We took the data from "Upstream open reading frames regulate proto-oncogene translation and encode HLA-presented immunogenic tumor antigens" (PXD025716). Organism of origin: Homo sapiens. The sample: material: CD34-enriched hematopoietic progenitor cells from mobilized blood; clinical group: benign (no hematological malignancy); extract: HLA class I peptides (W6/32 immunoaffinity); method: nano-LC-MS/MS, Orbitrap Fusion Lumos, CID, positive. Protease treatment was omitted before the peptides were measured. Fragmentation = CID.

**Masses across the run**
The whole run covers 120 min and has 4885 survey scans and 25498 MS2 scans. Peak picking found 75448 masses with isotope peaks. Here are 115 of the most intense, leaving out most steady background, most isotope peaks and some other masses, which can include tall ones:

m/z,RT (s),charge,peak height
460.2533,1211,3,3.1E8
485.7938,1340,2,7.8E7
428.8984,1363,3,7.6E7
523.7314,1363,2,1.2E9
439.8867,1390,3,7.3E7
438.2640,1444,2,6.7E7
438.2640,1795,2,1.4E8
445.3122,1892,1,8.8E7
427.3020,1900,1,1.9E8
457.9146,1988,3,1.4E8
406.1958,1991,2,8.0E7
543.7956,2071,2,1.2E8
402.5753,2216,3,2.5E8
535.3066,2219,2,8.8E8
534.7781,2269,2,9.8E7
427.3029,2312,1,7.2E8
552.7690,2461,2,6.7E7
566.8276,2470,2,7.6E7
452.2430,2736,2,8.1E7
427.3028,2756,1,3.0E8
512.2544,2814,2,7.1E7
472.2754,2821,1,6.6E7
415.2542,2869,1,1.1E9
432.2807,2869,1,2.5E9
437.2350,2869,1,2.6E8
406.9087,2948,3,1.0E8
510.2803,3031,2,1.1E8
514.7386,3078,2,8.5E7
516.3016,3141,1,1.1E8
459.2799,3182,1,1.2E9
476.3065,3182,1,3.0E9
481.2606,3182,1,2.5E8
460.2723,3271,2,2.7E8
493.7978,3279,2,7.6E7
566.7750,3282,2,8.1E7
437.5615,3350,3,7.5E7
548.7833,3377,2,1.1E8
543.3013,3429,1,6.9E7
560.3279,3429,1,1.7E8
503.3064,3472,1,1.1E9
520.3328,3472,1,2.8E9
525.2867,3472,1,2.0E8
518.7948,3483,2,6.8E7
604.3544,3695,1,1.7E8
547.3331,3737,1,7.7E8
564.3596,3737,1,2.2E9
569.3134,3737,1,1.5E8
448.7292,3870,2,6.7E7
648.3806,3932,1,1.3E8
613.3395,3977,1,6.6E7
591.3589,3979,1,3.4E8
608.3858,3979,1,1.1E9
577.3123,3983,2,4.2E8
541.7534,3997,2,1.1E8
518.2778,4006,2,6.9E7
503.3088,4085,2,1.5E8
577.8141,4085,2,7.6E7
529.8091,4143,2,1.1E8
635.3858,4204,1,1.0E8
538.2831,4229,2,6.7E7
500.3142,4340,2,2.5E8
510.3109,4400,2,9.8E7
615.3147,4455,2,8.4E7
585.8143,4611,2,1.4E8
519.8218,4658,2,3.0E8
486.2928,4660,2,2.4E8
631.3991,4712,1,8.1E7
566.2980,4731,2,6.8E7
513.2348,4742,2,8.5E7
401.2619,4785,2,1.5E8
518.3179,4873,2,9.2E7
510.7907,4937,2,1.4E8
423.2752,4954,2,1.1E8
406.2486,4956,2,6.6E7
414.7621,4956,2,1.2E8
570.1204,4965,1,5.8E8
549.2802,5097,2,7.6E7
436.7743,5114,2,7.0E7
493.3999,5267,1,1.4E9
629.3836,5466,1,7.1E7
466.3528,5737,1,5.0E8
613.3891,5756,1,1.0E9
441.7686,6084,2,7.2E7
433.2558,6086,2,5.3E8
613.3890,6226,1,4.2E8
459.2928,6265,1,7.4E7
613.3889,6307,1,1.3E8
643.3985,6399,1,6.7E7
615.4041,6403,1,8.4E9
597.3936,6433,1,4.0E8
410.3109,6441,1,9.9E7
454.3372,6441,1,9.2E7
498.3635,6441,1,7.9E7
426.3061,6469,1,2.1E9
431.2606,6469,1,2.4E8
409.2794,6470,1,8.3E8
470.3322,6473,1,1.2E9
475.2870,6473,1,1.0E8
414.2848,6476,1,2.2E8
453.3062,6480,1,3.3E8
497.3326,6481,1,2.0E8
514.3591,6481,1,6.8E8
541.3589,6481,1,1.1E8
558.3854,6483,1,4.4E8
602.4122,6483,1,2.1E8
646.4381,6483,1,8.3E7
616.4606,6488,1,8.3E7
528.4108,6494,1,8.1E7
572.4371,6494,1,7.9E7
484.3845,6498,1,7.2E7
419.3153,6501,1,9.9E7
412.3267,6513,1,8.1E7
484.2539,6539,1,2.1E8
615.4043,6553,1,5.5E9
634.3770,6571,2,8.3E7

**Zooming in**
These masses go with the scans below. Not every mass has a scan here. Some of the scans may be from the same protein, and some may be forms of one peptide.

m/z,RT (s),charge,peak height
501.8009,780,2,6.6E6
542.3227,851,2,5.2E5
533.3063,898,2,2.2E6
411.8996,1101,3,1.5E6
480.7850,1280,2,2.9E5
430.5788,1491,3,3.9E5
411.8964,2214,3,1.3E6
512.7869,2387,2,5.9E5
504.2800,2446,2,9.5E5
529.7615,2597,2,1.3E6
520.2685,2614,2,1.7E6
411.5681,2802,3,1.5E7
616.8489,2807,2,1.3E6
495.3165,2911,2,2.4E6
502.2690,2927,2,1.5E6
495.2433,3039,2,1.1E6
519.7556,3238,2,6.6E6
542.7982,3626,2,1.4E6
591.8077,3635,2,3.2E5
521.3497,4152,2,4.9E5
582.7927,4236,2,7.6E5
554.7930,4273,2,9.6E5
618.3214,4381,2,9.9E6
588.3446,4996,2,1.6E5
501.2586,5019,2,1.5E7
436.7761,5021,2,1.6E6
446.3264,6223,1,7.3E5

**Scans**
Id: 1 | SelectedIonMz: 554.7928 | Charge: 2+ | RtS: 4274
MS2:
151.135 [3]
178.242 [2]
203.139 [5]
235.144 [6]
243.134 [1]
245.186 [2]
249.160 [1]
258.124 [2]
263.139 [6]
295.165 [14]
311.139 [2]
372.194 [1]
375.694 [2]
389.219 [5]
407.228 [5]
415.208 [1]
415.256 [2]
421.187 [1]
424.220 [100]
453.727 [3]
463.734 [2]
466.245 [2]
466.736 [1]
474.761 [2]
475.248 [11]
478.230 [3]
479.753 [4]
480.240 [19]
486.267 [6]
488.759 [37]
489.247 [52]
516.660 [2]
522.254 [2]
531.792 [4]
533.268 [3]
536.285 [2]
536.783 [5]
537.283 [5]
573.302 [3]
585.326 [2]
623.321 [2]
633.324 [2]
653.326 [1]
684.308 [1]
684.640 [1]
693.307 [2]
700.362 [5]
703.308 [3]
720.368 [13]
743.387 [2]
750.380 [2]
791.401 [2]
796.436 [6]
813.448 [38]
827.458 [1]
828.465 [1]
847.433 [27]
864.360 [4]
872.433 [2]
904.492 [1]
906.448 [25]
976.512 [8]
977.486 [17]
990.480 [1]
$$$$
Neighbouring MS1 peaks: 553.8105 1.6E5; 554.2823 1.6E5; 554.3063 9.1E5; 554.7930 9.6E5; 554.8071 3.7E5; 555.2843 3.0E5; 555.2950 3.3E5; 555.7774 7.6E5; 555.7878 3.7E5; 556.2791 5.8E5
Marked peaks:
- 203.139: y2
- 389.219: y3
- 536.285: y4
- 623.321: y5
- 486.267: b4
- 573.302: b5
- 720.368: b6
- 906.448: b7
- 453.727: b7 2+
- 977.486: b8
- 489.247: b8 2+
- 847.433: y7-H2O
- 480.240: b8-H2O 2+
- 421.187: internal SFW
Candidate sequences:
  SRLESFWAL, probability 0.99

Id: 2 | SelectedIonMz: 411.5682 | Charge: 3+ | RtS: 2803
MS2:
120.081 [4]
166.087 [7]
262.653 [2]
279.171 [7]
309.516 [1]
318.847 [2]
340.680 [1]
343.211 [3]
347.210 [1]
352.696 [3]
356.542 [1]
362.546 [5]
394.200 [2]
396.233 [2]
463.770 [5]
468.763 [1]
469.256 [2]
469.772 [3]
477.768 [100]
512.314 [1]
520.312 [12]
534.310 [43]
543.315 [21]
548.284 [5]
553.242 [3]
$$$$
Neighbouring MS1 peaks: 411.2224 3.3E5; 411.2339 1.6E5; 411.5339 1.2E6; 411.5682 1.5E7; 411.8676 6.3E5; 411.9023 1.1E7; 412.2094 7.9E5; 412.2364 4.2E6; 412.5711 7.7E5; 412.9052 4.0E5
Marked peaks:
- 166.087: y1
- 279.171: y2
- 343.211: y5 2+
- 548.284: b4
- 352.696: b5 2+
- 477.768: b7 2+
- 534.310: b8 2+
- 468.763: b7-H2O 2+
- 469.256: b7-NH3 2+
- 120.081: Imm-F
Candidate sequences:
  RYIDRIHIF, probability 0.99

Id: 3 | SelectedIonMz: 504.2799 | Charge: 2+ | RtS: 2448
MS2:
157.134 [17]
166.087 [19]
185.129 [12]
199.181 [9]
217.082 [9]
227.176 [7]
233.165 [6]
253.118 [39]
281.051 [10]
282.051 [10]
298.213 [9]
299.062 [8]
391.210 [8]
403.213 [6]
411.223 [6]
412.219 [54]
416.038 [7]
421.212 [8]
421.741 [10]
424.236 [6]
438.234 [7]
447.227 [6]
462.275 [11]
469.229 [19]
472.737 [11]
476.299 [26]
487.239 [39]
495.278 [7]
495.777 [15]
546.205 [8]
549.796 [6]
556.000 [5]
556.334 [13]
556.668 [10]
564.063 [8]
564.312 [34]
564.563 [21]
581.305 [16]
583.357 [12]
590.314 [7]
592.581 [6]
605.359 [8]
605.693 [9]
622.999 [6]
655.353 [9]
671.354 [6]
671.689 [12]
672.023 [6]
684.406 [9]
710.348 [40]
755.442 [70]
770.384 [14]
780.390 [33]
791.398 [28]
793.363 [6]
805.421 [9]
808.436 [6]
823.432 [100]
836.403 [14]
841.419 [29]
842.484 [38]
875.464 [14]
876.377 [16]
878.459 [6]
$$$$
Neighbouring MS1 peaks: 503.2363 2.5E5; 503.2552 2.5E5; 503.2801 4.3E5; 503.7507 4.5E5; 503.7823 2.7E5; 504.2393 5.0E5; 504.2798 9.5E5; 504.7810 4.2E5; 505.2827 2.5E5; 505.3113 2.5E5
Marked peaks:
- 166.087: y1
- 253.118: y2
- 581.305: y5
- 710.348: y6
- 823.432: y7
- 412.219: y7 2+
- 185.129: b2
- 298.213: b3
- 583.357: b5
- 684.406: b6
- 755.442: b7
- 421.741: b8 2+
- 805.421: y7-H2O
- 403.213: y7-H2O 2+
- 157.134: a2
- 495.278: parent-H2O 2+
- 199.181: internal II-CO
- 227.176: internal II
Candidate sequences:
  AIIERTASF, probability 0.99

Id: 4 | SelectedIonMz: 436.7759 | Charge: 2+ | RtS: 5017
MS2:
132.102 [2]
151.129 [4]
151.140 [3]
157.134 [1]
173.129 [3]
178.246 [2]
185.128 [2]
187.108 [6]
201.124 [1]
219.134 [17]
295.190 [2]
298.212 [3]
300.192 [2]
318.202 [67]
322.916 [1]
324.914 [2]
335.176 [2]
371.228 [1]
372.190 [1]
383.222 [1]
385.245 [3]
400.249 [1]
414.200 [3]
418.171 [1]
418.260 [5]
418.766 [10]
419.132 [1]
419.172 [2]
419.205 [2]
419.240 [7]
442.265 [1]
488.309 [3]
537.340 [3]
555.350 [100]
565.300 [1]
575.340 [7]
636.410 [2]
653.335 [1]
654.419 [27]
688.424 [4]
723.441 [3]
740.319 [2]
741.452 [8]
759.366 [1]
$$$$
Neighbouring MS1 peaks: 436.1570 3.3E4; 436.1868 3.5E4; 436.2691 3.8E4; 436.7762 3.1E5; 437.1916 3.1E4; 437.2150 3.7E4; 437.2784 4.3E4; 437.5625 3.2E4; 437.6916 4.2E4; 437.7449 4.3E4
Marked peaks:
- 132.102: y1
- 219.134: y2
- 318.202: y3
- 488.309: y5
- 575.340: y6
- 688.424: y7
- 185.128: b2
- 298.212: b3
- 385.245: b4
- 442.265: b5
- 555.350: b6
- 654.419: b7
- 741.452: b8
- 201.124: y2-H2O
- 300.192: y3-H2O
- 537.340: b6-H2O
- 636.410: b7-H2O
- 723.441: b8-H2O
- 157.134: a2
- 187.108: internal VS
- 371.228: internal LLSG
Candidate sequences:
  ALLSGIVSI, probability 0.99

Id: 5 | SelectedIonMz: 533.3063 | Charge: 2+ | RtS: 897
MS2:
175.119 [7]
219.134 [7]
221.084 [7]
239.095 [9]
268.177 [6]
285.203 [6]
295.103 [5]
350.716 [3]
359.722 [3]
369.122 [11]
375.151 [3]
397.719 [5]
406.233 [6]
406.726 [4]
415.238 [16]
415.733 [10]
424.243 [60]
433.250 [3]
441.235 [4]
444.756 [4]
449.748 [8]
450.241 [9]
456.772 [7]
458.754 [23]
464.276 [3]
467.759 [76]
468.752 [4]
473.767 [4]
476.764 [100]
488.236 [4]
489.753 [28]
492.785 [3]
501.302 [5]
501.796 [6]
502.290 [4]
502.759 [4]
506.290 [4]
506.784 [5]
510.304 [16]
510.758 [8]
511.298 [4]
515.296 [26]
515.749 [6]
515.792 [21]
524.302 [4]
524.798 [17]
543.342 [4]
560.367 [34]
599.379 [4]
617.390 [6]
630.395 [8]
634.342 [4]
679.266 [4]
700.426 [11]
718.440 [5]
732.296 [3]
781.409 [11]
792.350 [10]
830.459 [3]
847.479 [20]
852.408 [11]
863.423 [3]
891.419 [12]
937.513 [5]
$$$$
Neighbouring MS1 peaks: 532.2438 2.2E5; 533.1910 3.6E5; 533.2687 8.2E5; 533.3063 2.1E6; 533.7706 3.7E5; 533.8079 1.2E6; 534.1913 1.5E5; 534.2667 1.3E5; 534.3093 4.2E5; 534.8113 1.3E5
Marked peaks:
- 219.134: y2
- 634.342: y6
- 781.409: y7
- 937.513: y8
- 285.203: b2
- 560.367: b4
- 617.390: b5
- 718.440: b6
- 359.722: b6 2+
- 847.479: b7
- 424.243: b7 2+
- 467.759: b8 2+
- 488.236: y5-H2O
- 268.177: b2-NH3
- 543.342: b4-NH3
- 599.379: b5-H2O
- 700.426: b6-H2O
- 350.716: b6-H2O 2+
- 830.459: b7-NH3
- 415.733: b7-NH3 2+
- 458.754: b8-H2O 2+
- 524.302: parent-H2O 2+
- 524.798: parent-NH3 2+
- 375.151: internal GTES
Candidate sequences:
  KRFKGTESI, probability 0.99

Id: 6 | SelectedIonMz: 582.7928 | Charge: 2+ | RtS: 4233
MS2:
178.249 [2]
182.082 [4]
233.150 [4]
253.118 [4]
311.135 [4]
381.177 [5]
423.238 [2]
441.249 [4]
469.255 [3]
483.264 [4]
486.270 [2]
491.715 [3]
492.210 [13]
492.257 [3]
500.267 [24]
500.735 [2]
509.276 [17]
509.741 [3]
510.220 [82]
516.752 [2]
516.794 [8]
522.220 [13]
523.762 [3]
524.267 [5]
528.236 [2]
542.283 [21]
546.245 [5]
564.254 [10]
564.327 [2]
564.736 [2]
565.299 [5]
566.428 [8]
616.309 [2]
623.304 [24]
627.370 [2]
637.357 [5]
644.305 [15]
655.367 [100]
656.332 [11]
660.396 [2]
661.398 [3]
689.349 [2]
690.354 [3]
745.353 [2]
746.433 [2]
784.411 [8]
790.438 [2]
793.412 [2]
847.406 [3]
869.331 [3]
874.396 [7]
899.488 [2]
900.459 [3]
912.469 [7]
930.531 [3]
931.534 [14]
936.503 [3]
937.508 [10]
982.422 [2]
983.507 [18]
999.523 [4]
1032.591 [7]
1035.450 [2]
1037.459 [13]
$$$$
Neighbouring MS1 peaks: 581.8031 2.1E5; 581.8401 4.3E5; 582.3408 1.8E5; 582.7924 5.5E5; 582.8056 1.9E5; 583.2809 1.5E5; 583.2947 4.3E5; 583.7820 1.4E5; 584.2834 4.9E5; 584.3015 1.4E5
Marked peaks:
- 182.082: y1
- 253.118: y2
- 381.177: y3
- 510.220: y4
- 623.304: y5
- 793.412: y7
- 542.283: b5
- 655.367: b6
- 784.411: b7
- 912.469: b8
- 983.507: b9
- 492.210: y4-H2O
- 524.267: b5-H2O
- 637.357: b6-H2O
- 627.370: a6
Candidate sequences:
  EELGLIEQAY, probability 0.99

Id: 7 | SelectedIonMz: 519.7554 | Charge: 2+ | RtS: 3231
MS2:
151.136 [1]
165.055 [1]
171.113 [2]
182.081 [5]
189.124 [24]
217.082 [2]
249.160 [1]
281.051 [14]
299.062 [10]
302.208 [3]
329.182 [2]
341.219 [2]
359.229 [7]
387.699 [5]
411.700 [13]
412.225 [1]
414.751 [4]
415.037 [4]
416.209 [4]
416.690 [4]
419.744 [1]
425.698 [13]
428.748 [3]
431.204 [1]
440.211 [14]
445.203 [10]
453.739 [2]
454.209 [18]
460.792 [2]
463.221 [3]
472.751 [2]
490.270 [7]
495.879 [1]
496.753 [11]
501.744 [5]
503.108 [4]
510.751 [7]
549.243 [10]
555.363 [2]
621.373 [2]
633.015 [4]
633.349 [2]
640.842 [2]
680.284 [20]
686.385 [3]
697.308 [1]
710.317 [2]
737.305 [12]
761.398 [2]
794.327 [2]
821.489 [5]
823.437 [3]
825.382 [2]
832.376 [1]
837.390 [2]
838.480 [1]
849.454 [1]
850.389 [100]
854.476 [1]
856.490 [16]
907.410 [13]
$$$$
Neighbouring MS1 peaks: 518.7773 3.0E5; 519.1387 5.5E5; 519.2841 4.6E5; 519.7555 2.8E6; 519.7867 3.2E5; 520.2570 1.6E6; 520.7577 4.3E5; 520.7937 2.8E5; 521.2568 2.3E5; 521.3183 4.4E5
Marked peaks:
- 189.124: y2
- 302.208: y3
- 359.229: y4
- 490.270: y5
- 825.382: y8
- 549.243: b5
- 680.284: b6
- 737.305: b7
- 850.389: b8
- 425.698: b8 2+
- 907.410: b9
- 454.209: b9 2+
- 171.113: y2-H2O
- 341.219: y4-H2O
- 832.376: b8-H2O
- 416.690: b8-H2O 2+
- 445.203: b9-H2O 2+
- 510.751: parent-H2O 2+
Candidate sequences:
  GRDGYMGIGL, probability 0.99

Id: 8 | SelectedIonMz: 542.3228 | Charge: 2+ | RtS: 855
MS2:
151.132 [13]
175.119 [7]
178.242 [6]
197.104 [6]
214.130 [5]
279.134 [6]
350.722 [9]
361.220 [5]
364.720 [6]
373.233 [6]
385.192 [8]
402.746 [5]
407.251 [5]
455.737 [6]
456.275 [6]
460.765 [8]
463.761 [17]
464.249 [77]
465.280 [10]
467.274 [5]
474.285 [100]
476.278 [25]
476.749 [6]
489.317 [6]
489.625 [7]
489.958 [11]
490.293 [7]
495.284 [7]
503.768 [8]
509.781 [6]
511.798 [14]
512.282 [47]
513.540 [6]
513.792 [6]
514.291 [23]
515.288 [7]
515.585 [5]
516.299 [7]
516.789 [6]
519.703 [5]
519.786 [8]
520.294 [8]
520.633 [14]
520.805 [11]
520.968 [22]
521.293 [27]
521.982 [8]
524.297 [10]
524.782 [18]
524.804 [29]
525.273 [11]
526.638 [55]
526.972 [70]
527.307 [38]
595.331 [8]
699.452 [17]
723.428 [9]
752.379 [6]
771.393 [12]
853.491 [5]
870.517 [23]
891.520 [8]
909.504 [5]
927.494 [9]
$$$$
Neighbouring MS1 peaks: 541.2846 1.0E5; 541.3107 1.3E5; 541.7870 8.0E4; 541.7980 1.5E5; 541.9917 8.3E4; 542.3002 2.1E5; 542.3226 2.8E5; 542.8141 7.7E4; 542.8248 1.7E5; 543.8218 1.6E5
Marked peaks:
- 175.119: y1
- 361.220: y3
- 489.317: y4
- 699.452: y6
- 407.251: y7 2+
- 870.517: y8
- 214.130: b2
- 385.192: b4
- 595.331: b6
- 723.428: b7
- 853.491: y8-NH3
- 197.104: b2-NH3
- 402.746: b8-H2O 2+
- 891.520: b9-H2O
Candidate sequences:
  GRGNPIKVSR, probability 0.90

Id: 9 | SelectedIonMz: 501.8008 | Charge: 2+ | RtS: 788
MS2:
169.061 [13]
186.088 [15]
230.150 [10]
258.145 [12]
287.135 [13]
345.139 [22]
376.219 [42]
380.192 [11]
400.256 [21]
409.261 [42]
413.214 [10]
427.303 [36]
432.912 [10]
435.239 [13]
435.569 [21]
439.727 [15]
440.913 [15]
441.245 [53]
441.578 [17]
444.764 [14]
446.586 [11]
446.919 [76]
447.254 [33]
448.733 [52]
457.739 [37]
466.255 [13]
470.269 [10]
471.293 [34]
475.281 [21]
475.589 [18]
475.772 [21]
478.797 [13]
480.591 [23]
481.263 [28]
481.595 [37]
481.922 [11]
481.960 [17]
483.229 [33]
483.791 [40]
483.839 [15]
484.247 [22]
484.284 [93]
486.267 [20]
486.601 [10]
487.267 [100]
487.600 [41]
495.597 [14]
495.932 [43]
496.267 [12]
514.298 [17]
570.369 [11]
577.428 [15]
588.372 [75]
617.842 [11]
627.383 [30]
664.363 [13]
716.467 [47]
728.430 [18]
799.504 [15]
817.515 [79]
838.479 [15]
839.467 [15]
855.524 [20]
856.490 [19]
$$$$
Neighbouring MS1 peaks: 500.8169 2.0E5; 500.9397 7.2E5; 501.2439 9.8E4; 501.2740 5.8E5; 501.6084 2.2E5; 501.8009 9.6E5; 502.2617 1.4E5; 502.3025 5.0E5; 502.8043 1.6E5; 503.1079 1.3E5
Marked peaks:
- 376.219: y3
- 588.372: y5
- 716.467: y6
- 817.515: y7
- 409.261: y7 2+
- 186.088: b2
- 287.135: b3
- 514.298: b5
- 627.383: b6
- 728.430: b7
- 856.490: b8
- 258.145: y2-NH3
- 471.293: y4-H2O
- 799.504: y7-H2O
- 400.256: y7-H2O 2+
- 169.061: b2-NH3
- 838.479: b8-H2O
- 839.467: b8-NH3
Candidate sequences:
  GQTKVLTQK, probability 0.99

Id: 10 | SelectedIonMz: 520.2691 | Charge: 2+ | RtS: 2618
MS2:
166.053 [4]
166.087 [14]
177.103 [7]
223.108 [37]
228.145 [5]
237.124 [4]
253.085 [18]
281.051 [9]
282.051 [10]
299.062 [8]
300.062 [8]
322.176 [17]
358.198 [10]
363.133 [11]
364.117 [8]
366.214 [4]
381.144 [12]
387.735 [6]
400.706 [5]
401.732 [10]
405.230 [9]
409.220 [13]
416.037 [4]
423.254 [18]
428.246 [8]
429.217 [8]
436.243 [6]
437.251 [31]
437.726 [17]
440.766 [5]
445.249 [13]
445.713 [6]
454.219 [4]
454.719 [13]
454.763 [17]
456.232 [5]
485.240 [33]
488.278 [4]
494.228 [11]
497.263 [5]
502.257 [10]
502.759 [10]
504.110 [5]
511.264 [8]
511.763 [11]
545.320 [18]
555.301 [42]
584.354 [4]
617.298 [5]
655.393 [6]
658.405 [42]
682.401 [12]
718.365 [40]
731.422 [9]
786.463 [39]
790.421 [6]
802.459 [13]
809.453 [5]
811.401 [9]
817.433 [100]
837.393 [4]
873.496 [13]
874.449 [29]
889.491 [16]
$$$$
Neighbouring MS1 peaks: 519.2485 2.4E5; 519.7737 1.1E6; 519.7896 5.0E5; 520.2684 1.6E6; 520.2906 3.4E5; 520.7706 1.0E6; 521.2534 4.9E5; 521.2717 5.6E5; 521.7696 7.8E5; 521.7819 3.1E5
Marked peaks:
- 166.087: y1
- 223.108: y2
- 322.176: y3
- 485.240: y4
- 456.232: b4
- 555.301: b5
- 718.365: b6
- 817.433: b7
- 409.220: b7 2+
- 874.449: b8
- 437.726: b8 2+
- 400.706: b7-NH3 2+
- 429.217: b8-NH3 2+
- 511.264: parent-H2O 2+
- 228.145: internal RA
Candidate sequences:
  NRANVYVGF, probability 0.99
Probably mixed in: LRFQSSAVM, charge 2, m/z 519.77; its peaks: y5 494.228, b4 545.320, b7 790.421, b8 889.491

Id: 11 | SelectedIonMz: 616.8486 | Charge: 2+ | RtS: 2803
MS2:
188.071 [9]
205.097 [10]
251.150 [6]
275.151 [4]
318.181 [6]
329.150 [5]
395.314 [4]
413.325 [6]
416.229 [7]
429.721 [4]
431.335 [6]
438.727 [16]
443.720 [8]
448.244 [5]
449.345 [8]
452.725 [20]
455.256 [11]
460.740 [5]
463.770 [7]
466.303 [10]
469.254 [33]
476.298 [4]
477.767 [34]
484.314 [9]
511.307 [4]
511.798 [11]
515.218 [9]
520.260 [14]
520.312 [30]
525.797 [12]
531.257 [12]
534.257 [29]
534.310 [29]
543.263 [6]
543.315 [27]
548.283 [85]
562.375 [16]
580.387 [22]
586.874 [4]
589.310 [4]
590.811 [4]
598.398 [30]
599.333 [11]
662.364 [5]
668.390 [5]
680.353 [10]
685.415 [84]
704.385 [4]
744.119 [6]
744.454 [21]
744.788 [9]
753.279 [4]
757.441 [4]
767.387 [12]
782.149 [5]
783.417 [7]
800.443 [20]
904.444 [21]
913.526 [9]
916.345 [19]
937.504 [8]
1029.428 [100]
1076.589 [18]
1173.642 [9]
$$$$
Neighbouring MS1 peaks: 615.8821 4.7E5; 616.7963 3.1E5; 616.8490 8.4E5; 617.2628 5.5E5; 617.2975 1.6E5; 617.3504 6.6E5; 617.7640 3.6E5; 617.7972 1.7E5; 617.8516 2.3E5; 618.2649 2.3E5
The same neutral mass as scan 2, in a different charge state and at about the same time. Shared peaks include that scan's b4, b7 2+ and b8 2+.
Marked peaks:
- 416.229: y3
- 685.415: y5
- 800.443: y6
- 913.526: y7
- 1076.589: y8
- 548.283: b4
- 704.385: b5
- 477.767: b7 2+
- 534.310: b8 2+
- 511.307: y4-H2O
- 668.390: y5-NH3
- 783.417: y6-NH3
- 531.257: b4-NH3
- 937.504: b7-NH3
- 469.254: b7-NH3 2+
- 525.797: b8-NH3 2+
Candidate sequences:
  RYIDRIHIF, probability 0.99

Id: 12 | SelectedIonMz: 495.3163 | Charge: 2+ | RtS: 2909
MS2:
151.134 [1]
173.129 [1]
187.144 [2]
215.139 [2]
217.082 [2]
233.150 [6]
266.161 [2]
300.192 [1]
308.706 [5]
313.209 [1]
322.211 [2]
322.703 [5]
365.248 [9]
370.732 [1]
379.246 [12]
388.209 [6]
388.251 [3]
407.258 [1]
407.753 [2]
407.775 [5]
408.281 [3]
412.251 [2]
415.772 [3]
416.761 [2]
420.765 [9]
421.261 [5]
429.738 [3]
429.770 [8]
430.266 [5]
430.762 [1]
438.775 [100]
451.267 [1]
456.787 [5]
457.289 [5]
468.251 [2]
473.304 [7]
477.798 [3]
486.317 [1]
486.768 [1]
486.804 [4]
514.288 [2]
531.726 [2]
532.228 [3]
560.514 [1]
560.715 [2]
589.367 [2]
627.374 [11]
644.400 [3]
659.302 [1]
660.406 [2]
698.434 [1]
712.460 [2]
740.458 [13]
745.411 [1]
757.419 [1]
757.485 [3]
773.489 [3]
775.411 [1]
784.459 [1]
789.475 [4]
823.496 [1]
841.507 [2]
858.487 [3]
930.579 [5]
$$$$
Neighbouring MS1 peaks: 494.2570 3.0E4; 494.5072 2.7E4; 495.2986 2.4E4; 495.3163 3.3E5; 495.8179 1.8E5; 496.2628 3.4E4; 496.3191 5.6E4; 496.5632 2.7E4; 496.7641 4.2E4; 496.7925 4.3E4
Marked peaks:
- 233.150: y2
- 313.209: b2
- 266.161: b4 2+
- 644.400: b5
- 322.703: b5 2+
- 757.485: b6
- 379.246: b6 2+
- 429.770: b7 2+
- 215.139: y2-H2O
- 514.288: b4-NH3
- 627.374: b5-NH3
- 740.458: b6-NH3
- 370.732: b6-NH3 2+
- 841.507: b7-NH3
- 420.765: b7-H2O 2+
- 486.804: parent-NH3 2+
Candidate sequences:
  RRAFIITI, probability 0.70
  RRAFIITL, probability 0.25

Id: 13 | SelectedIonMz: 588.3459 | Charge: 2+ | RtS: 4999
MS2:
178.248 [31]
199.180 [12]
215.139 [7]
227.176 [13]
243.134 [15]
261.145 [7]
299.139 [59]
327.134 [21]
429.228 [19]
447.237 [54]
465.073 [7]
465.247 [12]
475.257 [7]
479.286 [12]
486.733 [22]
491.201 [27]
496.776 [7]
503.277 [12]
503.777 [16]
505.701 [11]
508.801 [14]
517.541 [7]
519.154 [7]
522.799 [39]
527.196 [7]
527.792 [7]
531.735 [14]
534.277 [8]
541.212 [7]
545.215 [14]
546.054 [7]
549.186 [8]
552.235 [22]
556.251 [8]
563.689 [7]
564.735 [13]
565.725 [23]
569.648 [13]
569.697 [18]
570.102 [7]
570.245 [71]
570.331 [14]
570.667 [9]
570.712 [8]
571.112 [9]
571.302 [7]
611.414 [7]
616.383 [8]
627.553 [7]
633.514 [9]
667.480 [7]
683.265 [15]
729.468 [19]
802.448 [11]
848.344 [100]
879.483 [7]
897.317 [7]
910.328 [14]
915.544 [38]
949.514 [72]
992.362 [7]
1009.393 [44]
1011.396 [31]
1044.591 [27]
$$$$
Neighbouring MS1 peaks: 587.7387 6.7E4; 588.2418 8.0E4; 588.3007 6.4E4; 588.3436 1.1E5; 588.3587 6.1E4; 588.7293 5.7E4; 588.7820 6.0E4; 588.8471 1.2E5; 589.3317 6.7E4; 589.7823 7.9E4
Marked peaks:
- 261.145: y2
- 802.448: y6
- 949.514: y7
- 475.257: y7 2+
- 227.176: b2
- 616.383: b5
- 729.468: b6
- 915.544: b7
- 1044.591: b8
- 522.799: b8 2+
- 243.134: y2-H2O
- 199.180: a2
Candidate sequences:
  ILFNKLWEL, probability 0.99

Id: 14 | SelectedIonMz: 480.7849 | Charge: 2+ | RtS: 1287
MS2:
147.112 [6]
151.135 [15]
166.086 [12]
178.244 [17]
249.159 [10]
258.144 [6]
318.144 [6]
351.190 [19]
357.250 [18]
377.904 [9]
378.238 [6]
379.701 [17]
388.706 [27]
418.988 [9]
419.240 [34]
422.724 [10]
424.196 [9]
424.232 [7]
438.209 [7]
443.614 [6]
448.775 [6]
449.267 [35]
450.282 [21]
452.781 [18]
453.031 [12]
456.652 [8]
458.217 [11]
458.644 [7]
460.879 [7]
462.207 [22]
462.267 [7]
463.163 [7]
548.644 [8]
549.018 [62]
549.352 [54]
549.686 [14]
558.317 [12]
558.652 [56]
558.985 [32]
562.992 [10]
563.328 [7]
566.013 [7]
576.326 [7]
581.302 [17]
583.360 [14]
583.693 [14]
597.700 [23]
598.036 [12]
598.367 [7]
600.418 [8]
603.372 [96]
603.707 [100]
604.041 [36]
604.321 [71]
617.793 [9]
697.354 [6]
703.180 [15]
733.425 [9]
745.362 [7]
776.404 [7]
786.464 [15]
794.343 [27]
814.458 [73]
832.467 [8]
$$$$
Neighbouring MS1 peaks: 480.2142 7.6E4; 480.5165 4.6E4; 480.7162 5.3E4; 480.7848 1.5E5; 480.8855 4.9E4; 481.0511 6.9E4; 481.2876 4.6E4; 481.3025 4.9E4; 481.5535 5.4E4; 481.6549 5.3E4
Marked peaks:
- 147.112: y1
- 357.250: y3
- 733.425: y7
- 604.321: b6
- 351.190: b7 2+
- 814.458: b8
- 576.326: a6
- 786.464: a8
Candidate sequences:
  ARFTGAPLK, probability 0.90

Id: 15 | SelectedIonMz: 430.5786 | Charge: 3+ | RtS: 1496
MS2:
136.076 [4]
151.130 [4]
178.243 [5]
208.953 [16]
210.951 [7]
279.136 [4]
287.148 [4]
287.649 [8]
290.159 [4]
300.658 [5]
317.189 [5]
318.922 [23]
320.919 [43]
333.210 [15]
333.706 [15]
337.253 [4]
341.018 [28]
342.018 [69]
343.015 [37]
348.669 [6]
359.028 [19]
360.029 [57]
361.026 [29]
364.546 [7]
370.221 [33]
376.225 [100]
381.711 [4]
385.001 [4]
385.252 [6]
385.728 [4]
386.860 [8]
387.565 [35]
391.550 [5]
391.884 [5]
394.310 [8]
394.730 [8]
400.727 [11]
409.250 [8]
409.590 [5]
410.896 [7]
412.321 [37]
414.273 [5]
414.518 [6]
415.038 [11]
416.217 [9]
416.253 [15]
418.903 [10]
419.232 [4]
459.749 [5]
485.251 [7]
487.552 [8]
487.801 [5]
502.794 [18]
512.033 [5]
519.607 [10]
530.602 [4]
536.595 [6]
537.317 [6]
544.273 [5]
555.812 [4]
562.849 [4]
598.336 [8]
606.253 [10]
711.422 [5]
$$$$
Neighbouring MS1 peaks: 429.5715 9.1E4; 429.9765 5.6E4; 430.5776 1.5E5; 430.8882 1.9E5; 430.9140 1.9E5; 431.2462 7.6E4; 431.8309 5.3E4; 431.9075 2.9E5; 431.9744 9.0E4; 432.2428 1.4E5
Marked peaks:
- 485.251: y3
- 598.336: y4
- 711.422: y5
- 502.794: y7 2+
- 387.565: y8 3+
- 290.159: b4 2+
- 394.730: b6-NH3 2+
- 136.076: Imm-Y
Candidate sequences:
  ERHRILFRY, probability 0.90

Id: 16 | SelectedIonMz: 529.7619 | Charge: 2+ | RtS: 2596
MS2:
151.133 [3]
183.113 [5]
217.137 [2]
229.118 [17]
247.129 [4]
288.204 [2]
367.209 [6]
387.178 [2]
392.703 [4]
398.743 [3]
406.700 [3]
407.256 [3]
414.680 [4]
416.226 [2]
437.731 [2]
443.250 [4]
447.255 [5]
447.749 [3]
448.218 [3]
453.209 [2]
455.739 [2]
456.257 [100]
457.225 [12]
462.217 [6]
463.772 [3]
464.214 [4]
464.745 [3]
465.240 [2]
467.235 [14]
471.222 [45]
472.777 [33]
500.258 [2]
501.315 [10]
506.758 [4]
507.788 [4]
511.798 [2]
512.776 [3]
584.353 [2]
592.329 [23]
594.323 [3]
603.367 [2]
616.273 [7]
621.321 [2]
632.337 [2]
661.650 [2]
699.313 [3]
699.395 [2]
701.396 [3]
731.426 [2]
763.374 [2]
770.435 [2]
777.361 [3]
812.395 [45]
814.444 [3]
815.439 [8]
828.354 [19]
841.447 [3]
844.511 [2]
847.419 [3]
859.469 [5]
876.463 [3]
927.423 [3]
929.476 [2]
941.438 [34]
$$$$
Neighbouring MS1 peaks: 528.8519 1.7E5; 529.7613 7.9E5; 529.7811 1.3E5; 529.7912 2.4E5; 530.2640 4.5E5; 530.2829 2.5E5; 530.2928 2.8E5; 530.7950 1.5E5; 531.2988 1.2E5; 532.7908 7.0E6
Marked peaks:
- 247.129: y2
- 443.250: y4
- 453.209: b4
- 616.273: b5
- 812.395: b7
- 406.700: b7 2+
- 941.438: b8
- 471.222: b8 2+
- 229.118: y2-H2O
- 927.423: y8-H2O
- 464.214: y8-H2O 2+
- 183.113: b2-H2O
- 462.217: b8-H2O 2+
Candidate sequences:
  ISDHYPVEV, probability 0.99

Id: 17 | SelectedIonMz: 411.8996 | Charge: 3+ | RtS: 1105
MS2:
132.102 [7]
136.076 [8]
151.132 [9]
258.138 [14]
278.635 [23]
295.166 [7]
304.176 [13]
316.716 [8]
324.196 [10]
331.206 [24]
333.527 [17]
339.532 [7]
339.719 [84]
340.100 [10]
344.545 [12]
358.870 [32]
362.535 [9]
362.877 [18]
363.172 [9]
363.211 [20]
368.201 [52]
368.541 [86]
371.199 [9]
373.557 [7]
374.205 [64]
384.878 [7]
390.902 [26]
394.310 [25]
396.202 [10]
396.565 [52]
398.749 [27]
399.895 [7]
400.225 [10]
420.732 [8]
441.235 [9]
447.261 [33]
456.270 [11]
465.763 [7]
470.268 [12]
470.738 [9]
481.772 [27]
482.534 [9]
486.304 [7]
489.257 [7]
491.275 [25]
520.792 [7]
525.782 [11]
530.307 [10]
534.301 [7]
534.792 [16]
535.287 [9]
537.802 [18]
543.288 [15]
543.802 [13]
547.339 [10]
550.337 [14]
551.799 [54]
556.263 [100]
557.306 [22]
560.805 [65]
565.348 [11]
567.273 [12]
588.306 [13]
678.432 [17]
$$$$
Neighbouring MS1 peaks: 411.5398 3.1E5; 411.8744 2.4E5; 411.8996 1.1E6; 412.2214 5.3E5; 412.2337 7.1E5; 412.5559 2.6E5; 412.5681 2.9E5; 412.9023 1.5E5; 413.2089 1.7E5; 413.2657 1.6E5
Marked peaks:
- 132.102: y1
- 295.166: y2
- 550.337: y4
- 678.432: y5
- 339.719: y5 2+
- 465.763: y7 2+
- 362.877: y8 3+
- 304.176: b2
- 441.235: b3
- 556.263: b4
- 278.635: b4 2+
- 420.732: b6 2+
- 470.268: b7 2+
- 551.799: b8 2+
- 331.206: y5-NH3 2+
- 543.288: b8-NH3 2+
- 547.339: internal KRVY
- 136.076: Imm-Y
- 363.211: y8 3+ iso1
Candidate sequences:
  FRHDKRVYL, probability 0.99

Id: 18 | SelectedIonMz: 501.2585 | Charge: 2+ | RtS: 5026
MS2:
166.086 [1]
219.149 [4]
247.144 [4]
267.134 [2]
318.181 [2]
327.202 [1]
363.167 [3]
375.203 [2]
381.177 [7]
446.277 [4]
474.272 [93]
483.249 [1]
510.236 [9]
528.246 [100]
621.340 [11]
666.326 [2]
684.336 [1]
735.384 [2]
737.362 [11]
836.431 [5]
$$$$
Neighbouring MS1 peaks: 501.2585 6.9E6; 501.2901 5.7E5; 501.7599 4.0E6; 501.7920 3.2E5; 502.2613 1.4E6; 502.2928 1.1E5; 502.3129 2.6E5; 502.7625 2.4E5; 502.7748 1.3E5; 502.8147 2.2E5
Marked peaks:
- 166.086: y1
- 267.134: y2
- 381.177: y3
- 528.246: y4
- 684.336: y6
- 247.144: b2
- 318.181: b3
- 375.203: b4
- 474.272: b5
- 621.340: b6
- 735.384: b7
- 836.431: b8
- 363.167: y3-H2O
- 510.236: y4-H2O
- 666.326: y6-H2O
- 737.362: y7-H2O
- 219.149: a2
- 446.277: a5
Candidate sequences:
  VFAGVFNTF, probability 0.99

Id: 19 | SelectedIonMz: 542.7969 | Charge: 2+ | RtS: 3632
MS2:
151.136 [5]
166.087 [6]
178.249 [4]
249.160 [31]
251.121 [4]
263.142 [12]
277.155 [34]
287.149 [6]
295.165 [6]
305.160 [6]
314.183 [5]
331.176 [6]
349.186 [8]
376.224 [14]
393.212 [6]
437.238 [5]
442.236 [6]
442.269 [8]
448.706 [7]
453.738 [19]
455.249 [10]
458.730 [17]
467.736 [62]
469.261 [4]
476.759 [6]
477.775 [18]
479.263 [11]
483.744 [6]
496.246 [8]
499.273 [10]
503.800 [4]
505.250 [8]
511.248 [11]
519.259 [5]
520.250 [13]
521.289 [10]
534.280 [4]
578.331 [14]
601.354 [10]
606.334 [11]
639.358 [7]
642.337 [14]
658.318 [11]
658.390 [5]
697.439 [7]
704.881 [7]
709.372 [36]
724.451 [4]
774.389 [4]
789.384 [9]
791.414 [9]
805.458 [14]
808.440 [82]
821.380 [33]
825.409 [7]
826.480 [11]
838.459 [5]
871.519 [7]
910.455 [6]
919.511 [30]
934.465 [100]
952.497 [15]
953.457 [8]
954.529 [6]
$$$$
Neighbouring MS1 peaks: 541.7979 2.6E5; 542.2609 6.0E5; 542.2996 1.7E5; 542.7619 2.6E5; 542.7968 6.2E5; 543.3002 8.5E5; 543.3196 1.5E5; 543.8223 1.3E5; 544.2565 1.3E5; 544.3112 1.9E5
Marked peaks:
- 166.087: y1
- 479.263: y4
- 578.331: y5
- 709.372: y6
- 808.440: y7
- 277.155: b2
- 376.224: b3
- 606.334: b5
- 791.414: b7
- 919.511: b8
- 774.389: b7-NH3
- 249.160: a2
- 534.280: parent-NH3 2+
- 314.183: internal NAK
Candidate sequences:
  LYVMVNAKF, probability 0.99

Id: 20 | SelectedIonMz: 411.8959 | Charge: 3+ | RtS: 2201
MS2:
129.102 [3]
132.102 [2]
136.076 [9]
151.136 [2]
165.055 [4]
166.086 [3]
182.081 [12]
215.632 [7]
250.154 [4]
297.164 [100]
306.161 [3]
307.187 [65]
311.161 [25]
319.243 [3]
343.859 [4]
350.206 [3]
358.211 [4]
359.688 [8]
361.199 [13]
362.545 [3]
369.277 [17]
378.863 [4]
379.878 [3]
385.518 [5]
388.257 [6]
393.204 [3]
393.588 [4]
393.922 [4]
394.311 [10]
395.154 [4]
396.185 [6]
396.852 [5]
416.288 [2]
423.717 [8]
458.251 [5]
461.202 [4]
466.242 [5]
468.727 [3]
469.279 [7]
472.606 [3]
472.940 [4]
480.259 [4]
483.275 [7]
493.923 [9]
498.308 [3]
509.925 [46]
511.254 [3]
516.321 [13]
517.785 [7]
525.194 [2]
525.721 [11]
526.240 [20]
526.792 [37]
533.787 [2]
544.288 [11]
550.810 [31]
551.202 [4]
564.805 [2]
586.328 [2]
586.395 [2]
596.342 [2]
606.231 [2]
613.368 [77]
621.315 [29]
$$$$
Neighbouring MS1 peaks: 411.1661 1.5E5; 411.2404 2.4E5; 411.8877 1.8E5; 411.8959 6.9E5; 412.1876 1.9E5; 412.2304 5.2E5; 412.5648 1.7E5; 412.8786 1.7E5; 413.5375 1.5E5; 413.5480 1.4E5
Marked peaks:
- 388.257: y3
- 613.368: y5
- 307.187: y5 2+
- 361.199: b3
- 458.251: b4
- 621.315: b5
- 311.161: b5 2+
- 359.688: b6 2+
- 423.717: b7 2+
- 480.259: b8 2+
- 544.288: b9 2+
- 129.102: y1-H2O
- 498.308: y4-H2O
- 596.342: y5-NH3
- 136.076: Imm-Y
Candidate sequences:
  GRFPYPQIQK, probability 0.99

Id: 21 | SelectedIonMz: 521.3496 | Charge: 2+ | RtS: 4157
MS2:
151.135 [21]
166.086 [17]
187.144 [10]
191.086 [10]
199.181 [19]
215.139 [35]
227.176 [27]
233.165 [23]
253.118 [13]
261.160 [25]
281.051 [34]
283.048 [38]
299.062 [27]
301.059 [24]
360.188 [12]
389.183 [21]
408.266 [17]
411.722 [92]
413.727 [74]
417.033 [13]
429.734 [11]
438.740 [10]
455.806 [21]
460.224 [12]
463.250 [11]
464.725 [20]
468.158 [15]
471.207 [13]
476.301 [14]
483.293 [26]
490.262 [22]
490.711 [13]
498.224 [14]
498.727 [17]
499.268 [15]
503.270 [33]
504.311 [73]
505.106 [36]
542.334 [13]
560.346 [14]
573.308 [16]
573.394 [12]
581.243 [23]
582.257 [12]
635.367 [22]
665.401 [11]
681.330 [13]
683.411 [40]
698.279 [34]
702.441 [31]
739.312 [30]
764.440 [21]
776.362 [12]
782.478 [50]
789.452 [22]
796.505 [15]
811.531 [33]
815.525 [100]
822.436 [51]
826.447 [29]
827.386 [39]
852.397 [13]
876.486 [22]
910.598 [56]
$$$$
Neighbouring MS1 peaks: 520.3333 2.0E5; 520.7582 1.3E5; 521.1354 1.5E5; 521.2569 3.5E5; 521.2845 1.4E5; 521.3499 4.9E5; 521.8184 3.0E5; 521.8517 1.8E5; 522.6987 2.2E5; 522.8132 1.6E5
Marked peaks:
- 573.394: y5
- 702.441: y6
- 815.525: y7
- 408.266: y7 2+
- 227.176: b2
- 811.531: b7
- 910.598: b8
- 455.806: b8 2+
- 199.181: a2
Candidate sequences:
  ILIETKLVL, probability 0.98
Probably mixed in: FLVTVIHTL, charge 2, m/z 521.82; its peaks: b2 261.160, y4 483.293, b5 560.346, y6 683.411, y7 782.478

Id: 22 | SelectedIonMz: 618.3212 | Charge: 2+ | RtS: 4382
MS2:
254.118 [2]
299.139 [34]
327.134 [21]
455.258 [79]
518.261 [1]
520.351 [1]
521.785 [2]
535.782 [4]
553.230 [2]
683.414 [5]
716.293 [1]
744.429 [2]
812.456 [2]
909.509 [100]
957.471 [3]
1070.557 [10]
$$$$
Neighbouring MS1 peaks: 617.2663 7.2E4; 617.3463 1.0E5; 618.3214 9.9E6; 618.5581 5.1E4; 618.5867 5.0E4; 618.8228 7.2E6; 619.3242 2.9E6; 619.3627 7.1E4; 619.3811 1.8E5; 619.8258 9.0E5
Marked peaks:
- 520.351: y4
- 683.414: y5
- 812.456: y6
- 909.509: y7
- 455.258: y7 2+
- 327.134: b2
- 553.230: b4
- 716.293: b5
- 957.471: b7
- 1070.557: b8
- 535.782: b8 2+
- 299.139: a2
- 518.261: internal PEYK
- 744.429: internal PEYKLL
Candidate sequences:
  YYPEYKLLF, probability 0.99

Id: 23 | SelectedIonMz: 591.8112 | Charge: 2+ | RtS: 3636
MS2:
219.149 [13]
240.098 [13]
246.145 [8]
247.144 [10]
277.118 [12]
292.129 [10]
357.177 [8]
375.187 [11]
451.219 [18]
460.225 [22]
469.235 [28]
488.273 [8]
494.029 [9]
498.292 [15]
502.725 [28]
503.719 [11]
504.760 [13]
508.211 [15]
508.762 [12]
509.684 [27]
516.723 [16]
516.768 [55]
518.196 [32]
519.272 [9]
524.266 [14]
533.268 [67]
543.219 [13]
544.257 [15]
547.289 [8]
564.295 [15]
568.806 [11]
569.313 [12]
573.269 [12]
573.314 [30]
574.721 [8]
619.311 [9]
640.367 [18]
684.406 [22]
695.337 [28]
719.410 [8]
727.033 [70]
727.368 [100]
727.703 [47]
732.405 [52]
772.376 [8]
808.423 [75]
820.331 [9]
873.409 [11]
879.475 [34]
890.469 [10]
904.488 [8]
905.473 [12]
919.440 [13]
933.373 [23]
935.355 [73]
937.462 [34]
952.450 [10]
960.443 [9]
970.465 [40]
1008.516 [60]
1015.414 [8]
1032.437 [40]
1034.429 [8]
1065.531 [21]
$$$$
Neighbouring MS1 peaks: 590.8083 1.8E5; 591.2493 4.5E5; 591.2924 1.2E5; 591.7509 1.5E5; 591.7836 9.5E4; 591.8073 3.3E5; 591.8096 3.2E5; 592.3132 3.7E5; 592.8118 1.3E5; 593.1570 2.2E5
Marked peaks:
- 451.219: y4
- 970.465: y8
- 732.405: b6
- 879.475: b7
- 1008.516: b8
- 504.760: b8 2+
- 1065.531: b9
- 533.268: b9 2+
- 952.450: y8-H2O
- 524.266: b9-H2O 2+
Candidate sequences:
  VLSRFEFEGV, probability 0.99

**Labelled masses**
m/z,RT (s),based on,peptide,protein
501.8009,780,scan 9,GQTKVLTQK,TXNIP
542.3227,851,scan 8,GRGNPIKVSR,F13A1
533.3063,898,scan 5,KRFKGTESI,FKBP3
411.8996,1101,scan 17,FRHDKRVYL,PRPF8
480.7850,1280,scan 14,ARFTGAPLK,MTX1
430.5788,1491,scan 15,ERHRILFRY,TOP2B
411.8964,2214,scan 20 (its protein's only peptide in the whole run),GRFPYPQIQK,MAP2K5 (rests on one peptide)
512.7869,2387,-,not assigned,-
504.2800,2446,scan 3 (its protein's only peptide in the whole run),AIIERTASF,SFSWAP (rests on one peptide)
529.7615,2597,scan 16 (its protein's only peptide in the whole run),ISDHYPVEV,DNASE1L1 (or a close relative) (rests on one peptide)
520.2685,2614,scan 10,NRANVYVGF,PRPF8
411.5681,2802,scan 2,RYIDRIHIF,PRPF8
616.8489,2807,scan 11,RYIDRIHIF,PRPF8
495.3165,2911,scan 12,RRAFIITI (I or L uncertain),ATP6V0D1 (or a close relative)
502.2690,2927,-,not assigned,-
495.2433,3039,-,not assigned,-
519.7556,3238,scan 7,GRDGYMGIGL,RANBP9 (or a close relative)
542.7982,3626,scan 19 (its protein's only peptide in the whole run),LYVMVNAKF,CLNS1A (rests on one peptide)
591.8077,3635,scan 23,VLSRFEFEGV,ITPR1
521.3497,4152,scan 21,ILIETKLVL,ITPR1
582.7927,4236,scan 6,EELGLIEQAY,PRPF8
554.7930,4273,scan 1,SRLESFWAL,STK11IP
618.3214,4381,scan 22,YYPEYKLLF,ATP6V0D1
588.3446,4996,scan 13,ILFNKLWEL,PCNX1
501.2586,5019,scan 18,VFAGVFNTF,F13A1
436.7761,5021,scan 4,ALLSGIVSI,MTX1
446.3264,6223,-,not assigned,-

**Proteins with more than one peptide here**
- Scans 2, 6, 10, 11 and 17: 4 peptides of Pre-mRNA-processing-splicing factor 8 (PRPF8, Q6P2Q9). These scans cover residues 81-89, 862-871, 1090-1098 and 1543-1551 of its 2335 residues.
- Scans 4 and 14: 2 peptides of Metaxin-1 (MTX1, Q13505). These scans cover residues 179-187 and 435-443 of its 466 residues.
- Scans 8 and 18: 2 peptides of Coagulation factor XIII A chain (F13A1, P00488). These scans cover residues 252-261 and 317-325 of its 732 residues.
- Scans 12 and 22: 2 peptides of V-type proton ATPase subunit d 1 (ATP6V0D1, P61421). These scans cover residues 218-225 and 270-278 of its 351 residues. 1 of the peptides could also come from a close relative.
- Scans 21 and 23: 2 peptides of Inositol 1,4,5-trisphosphate-gated calcium channel ITPR1 (ITPR1, Q14643). These scans cover residues 664-680 of its 2758 residues.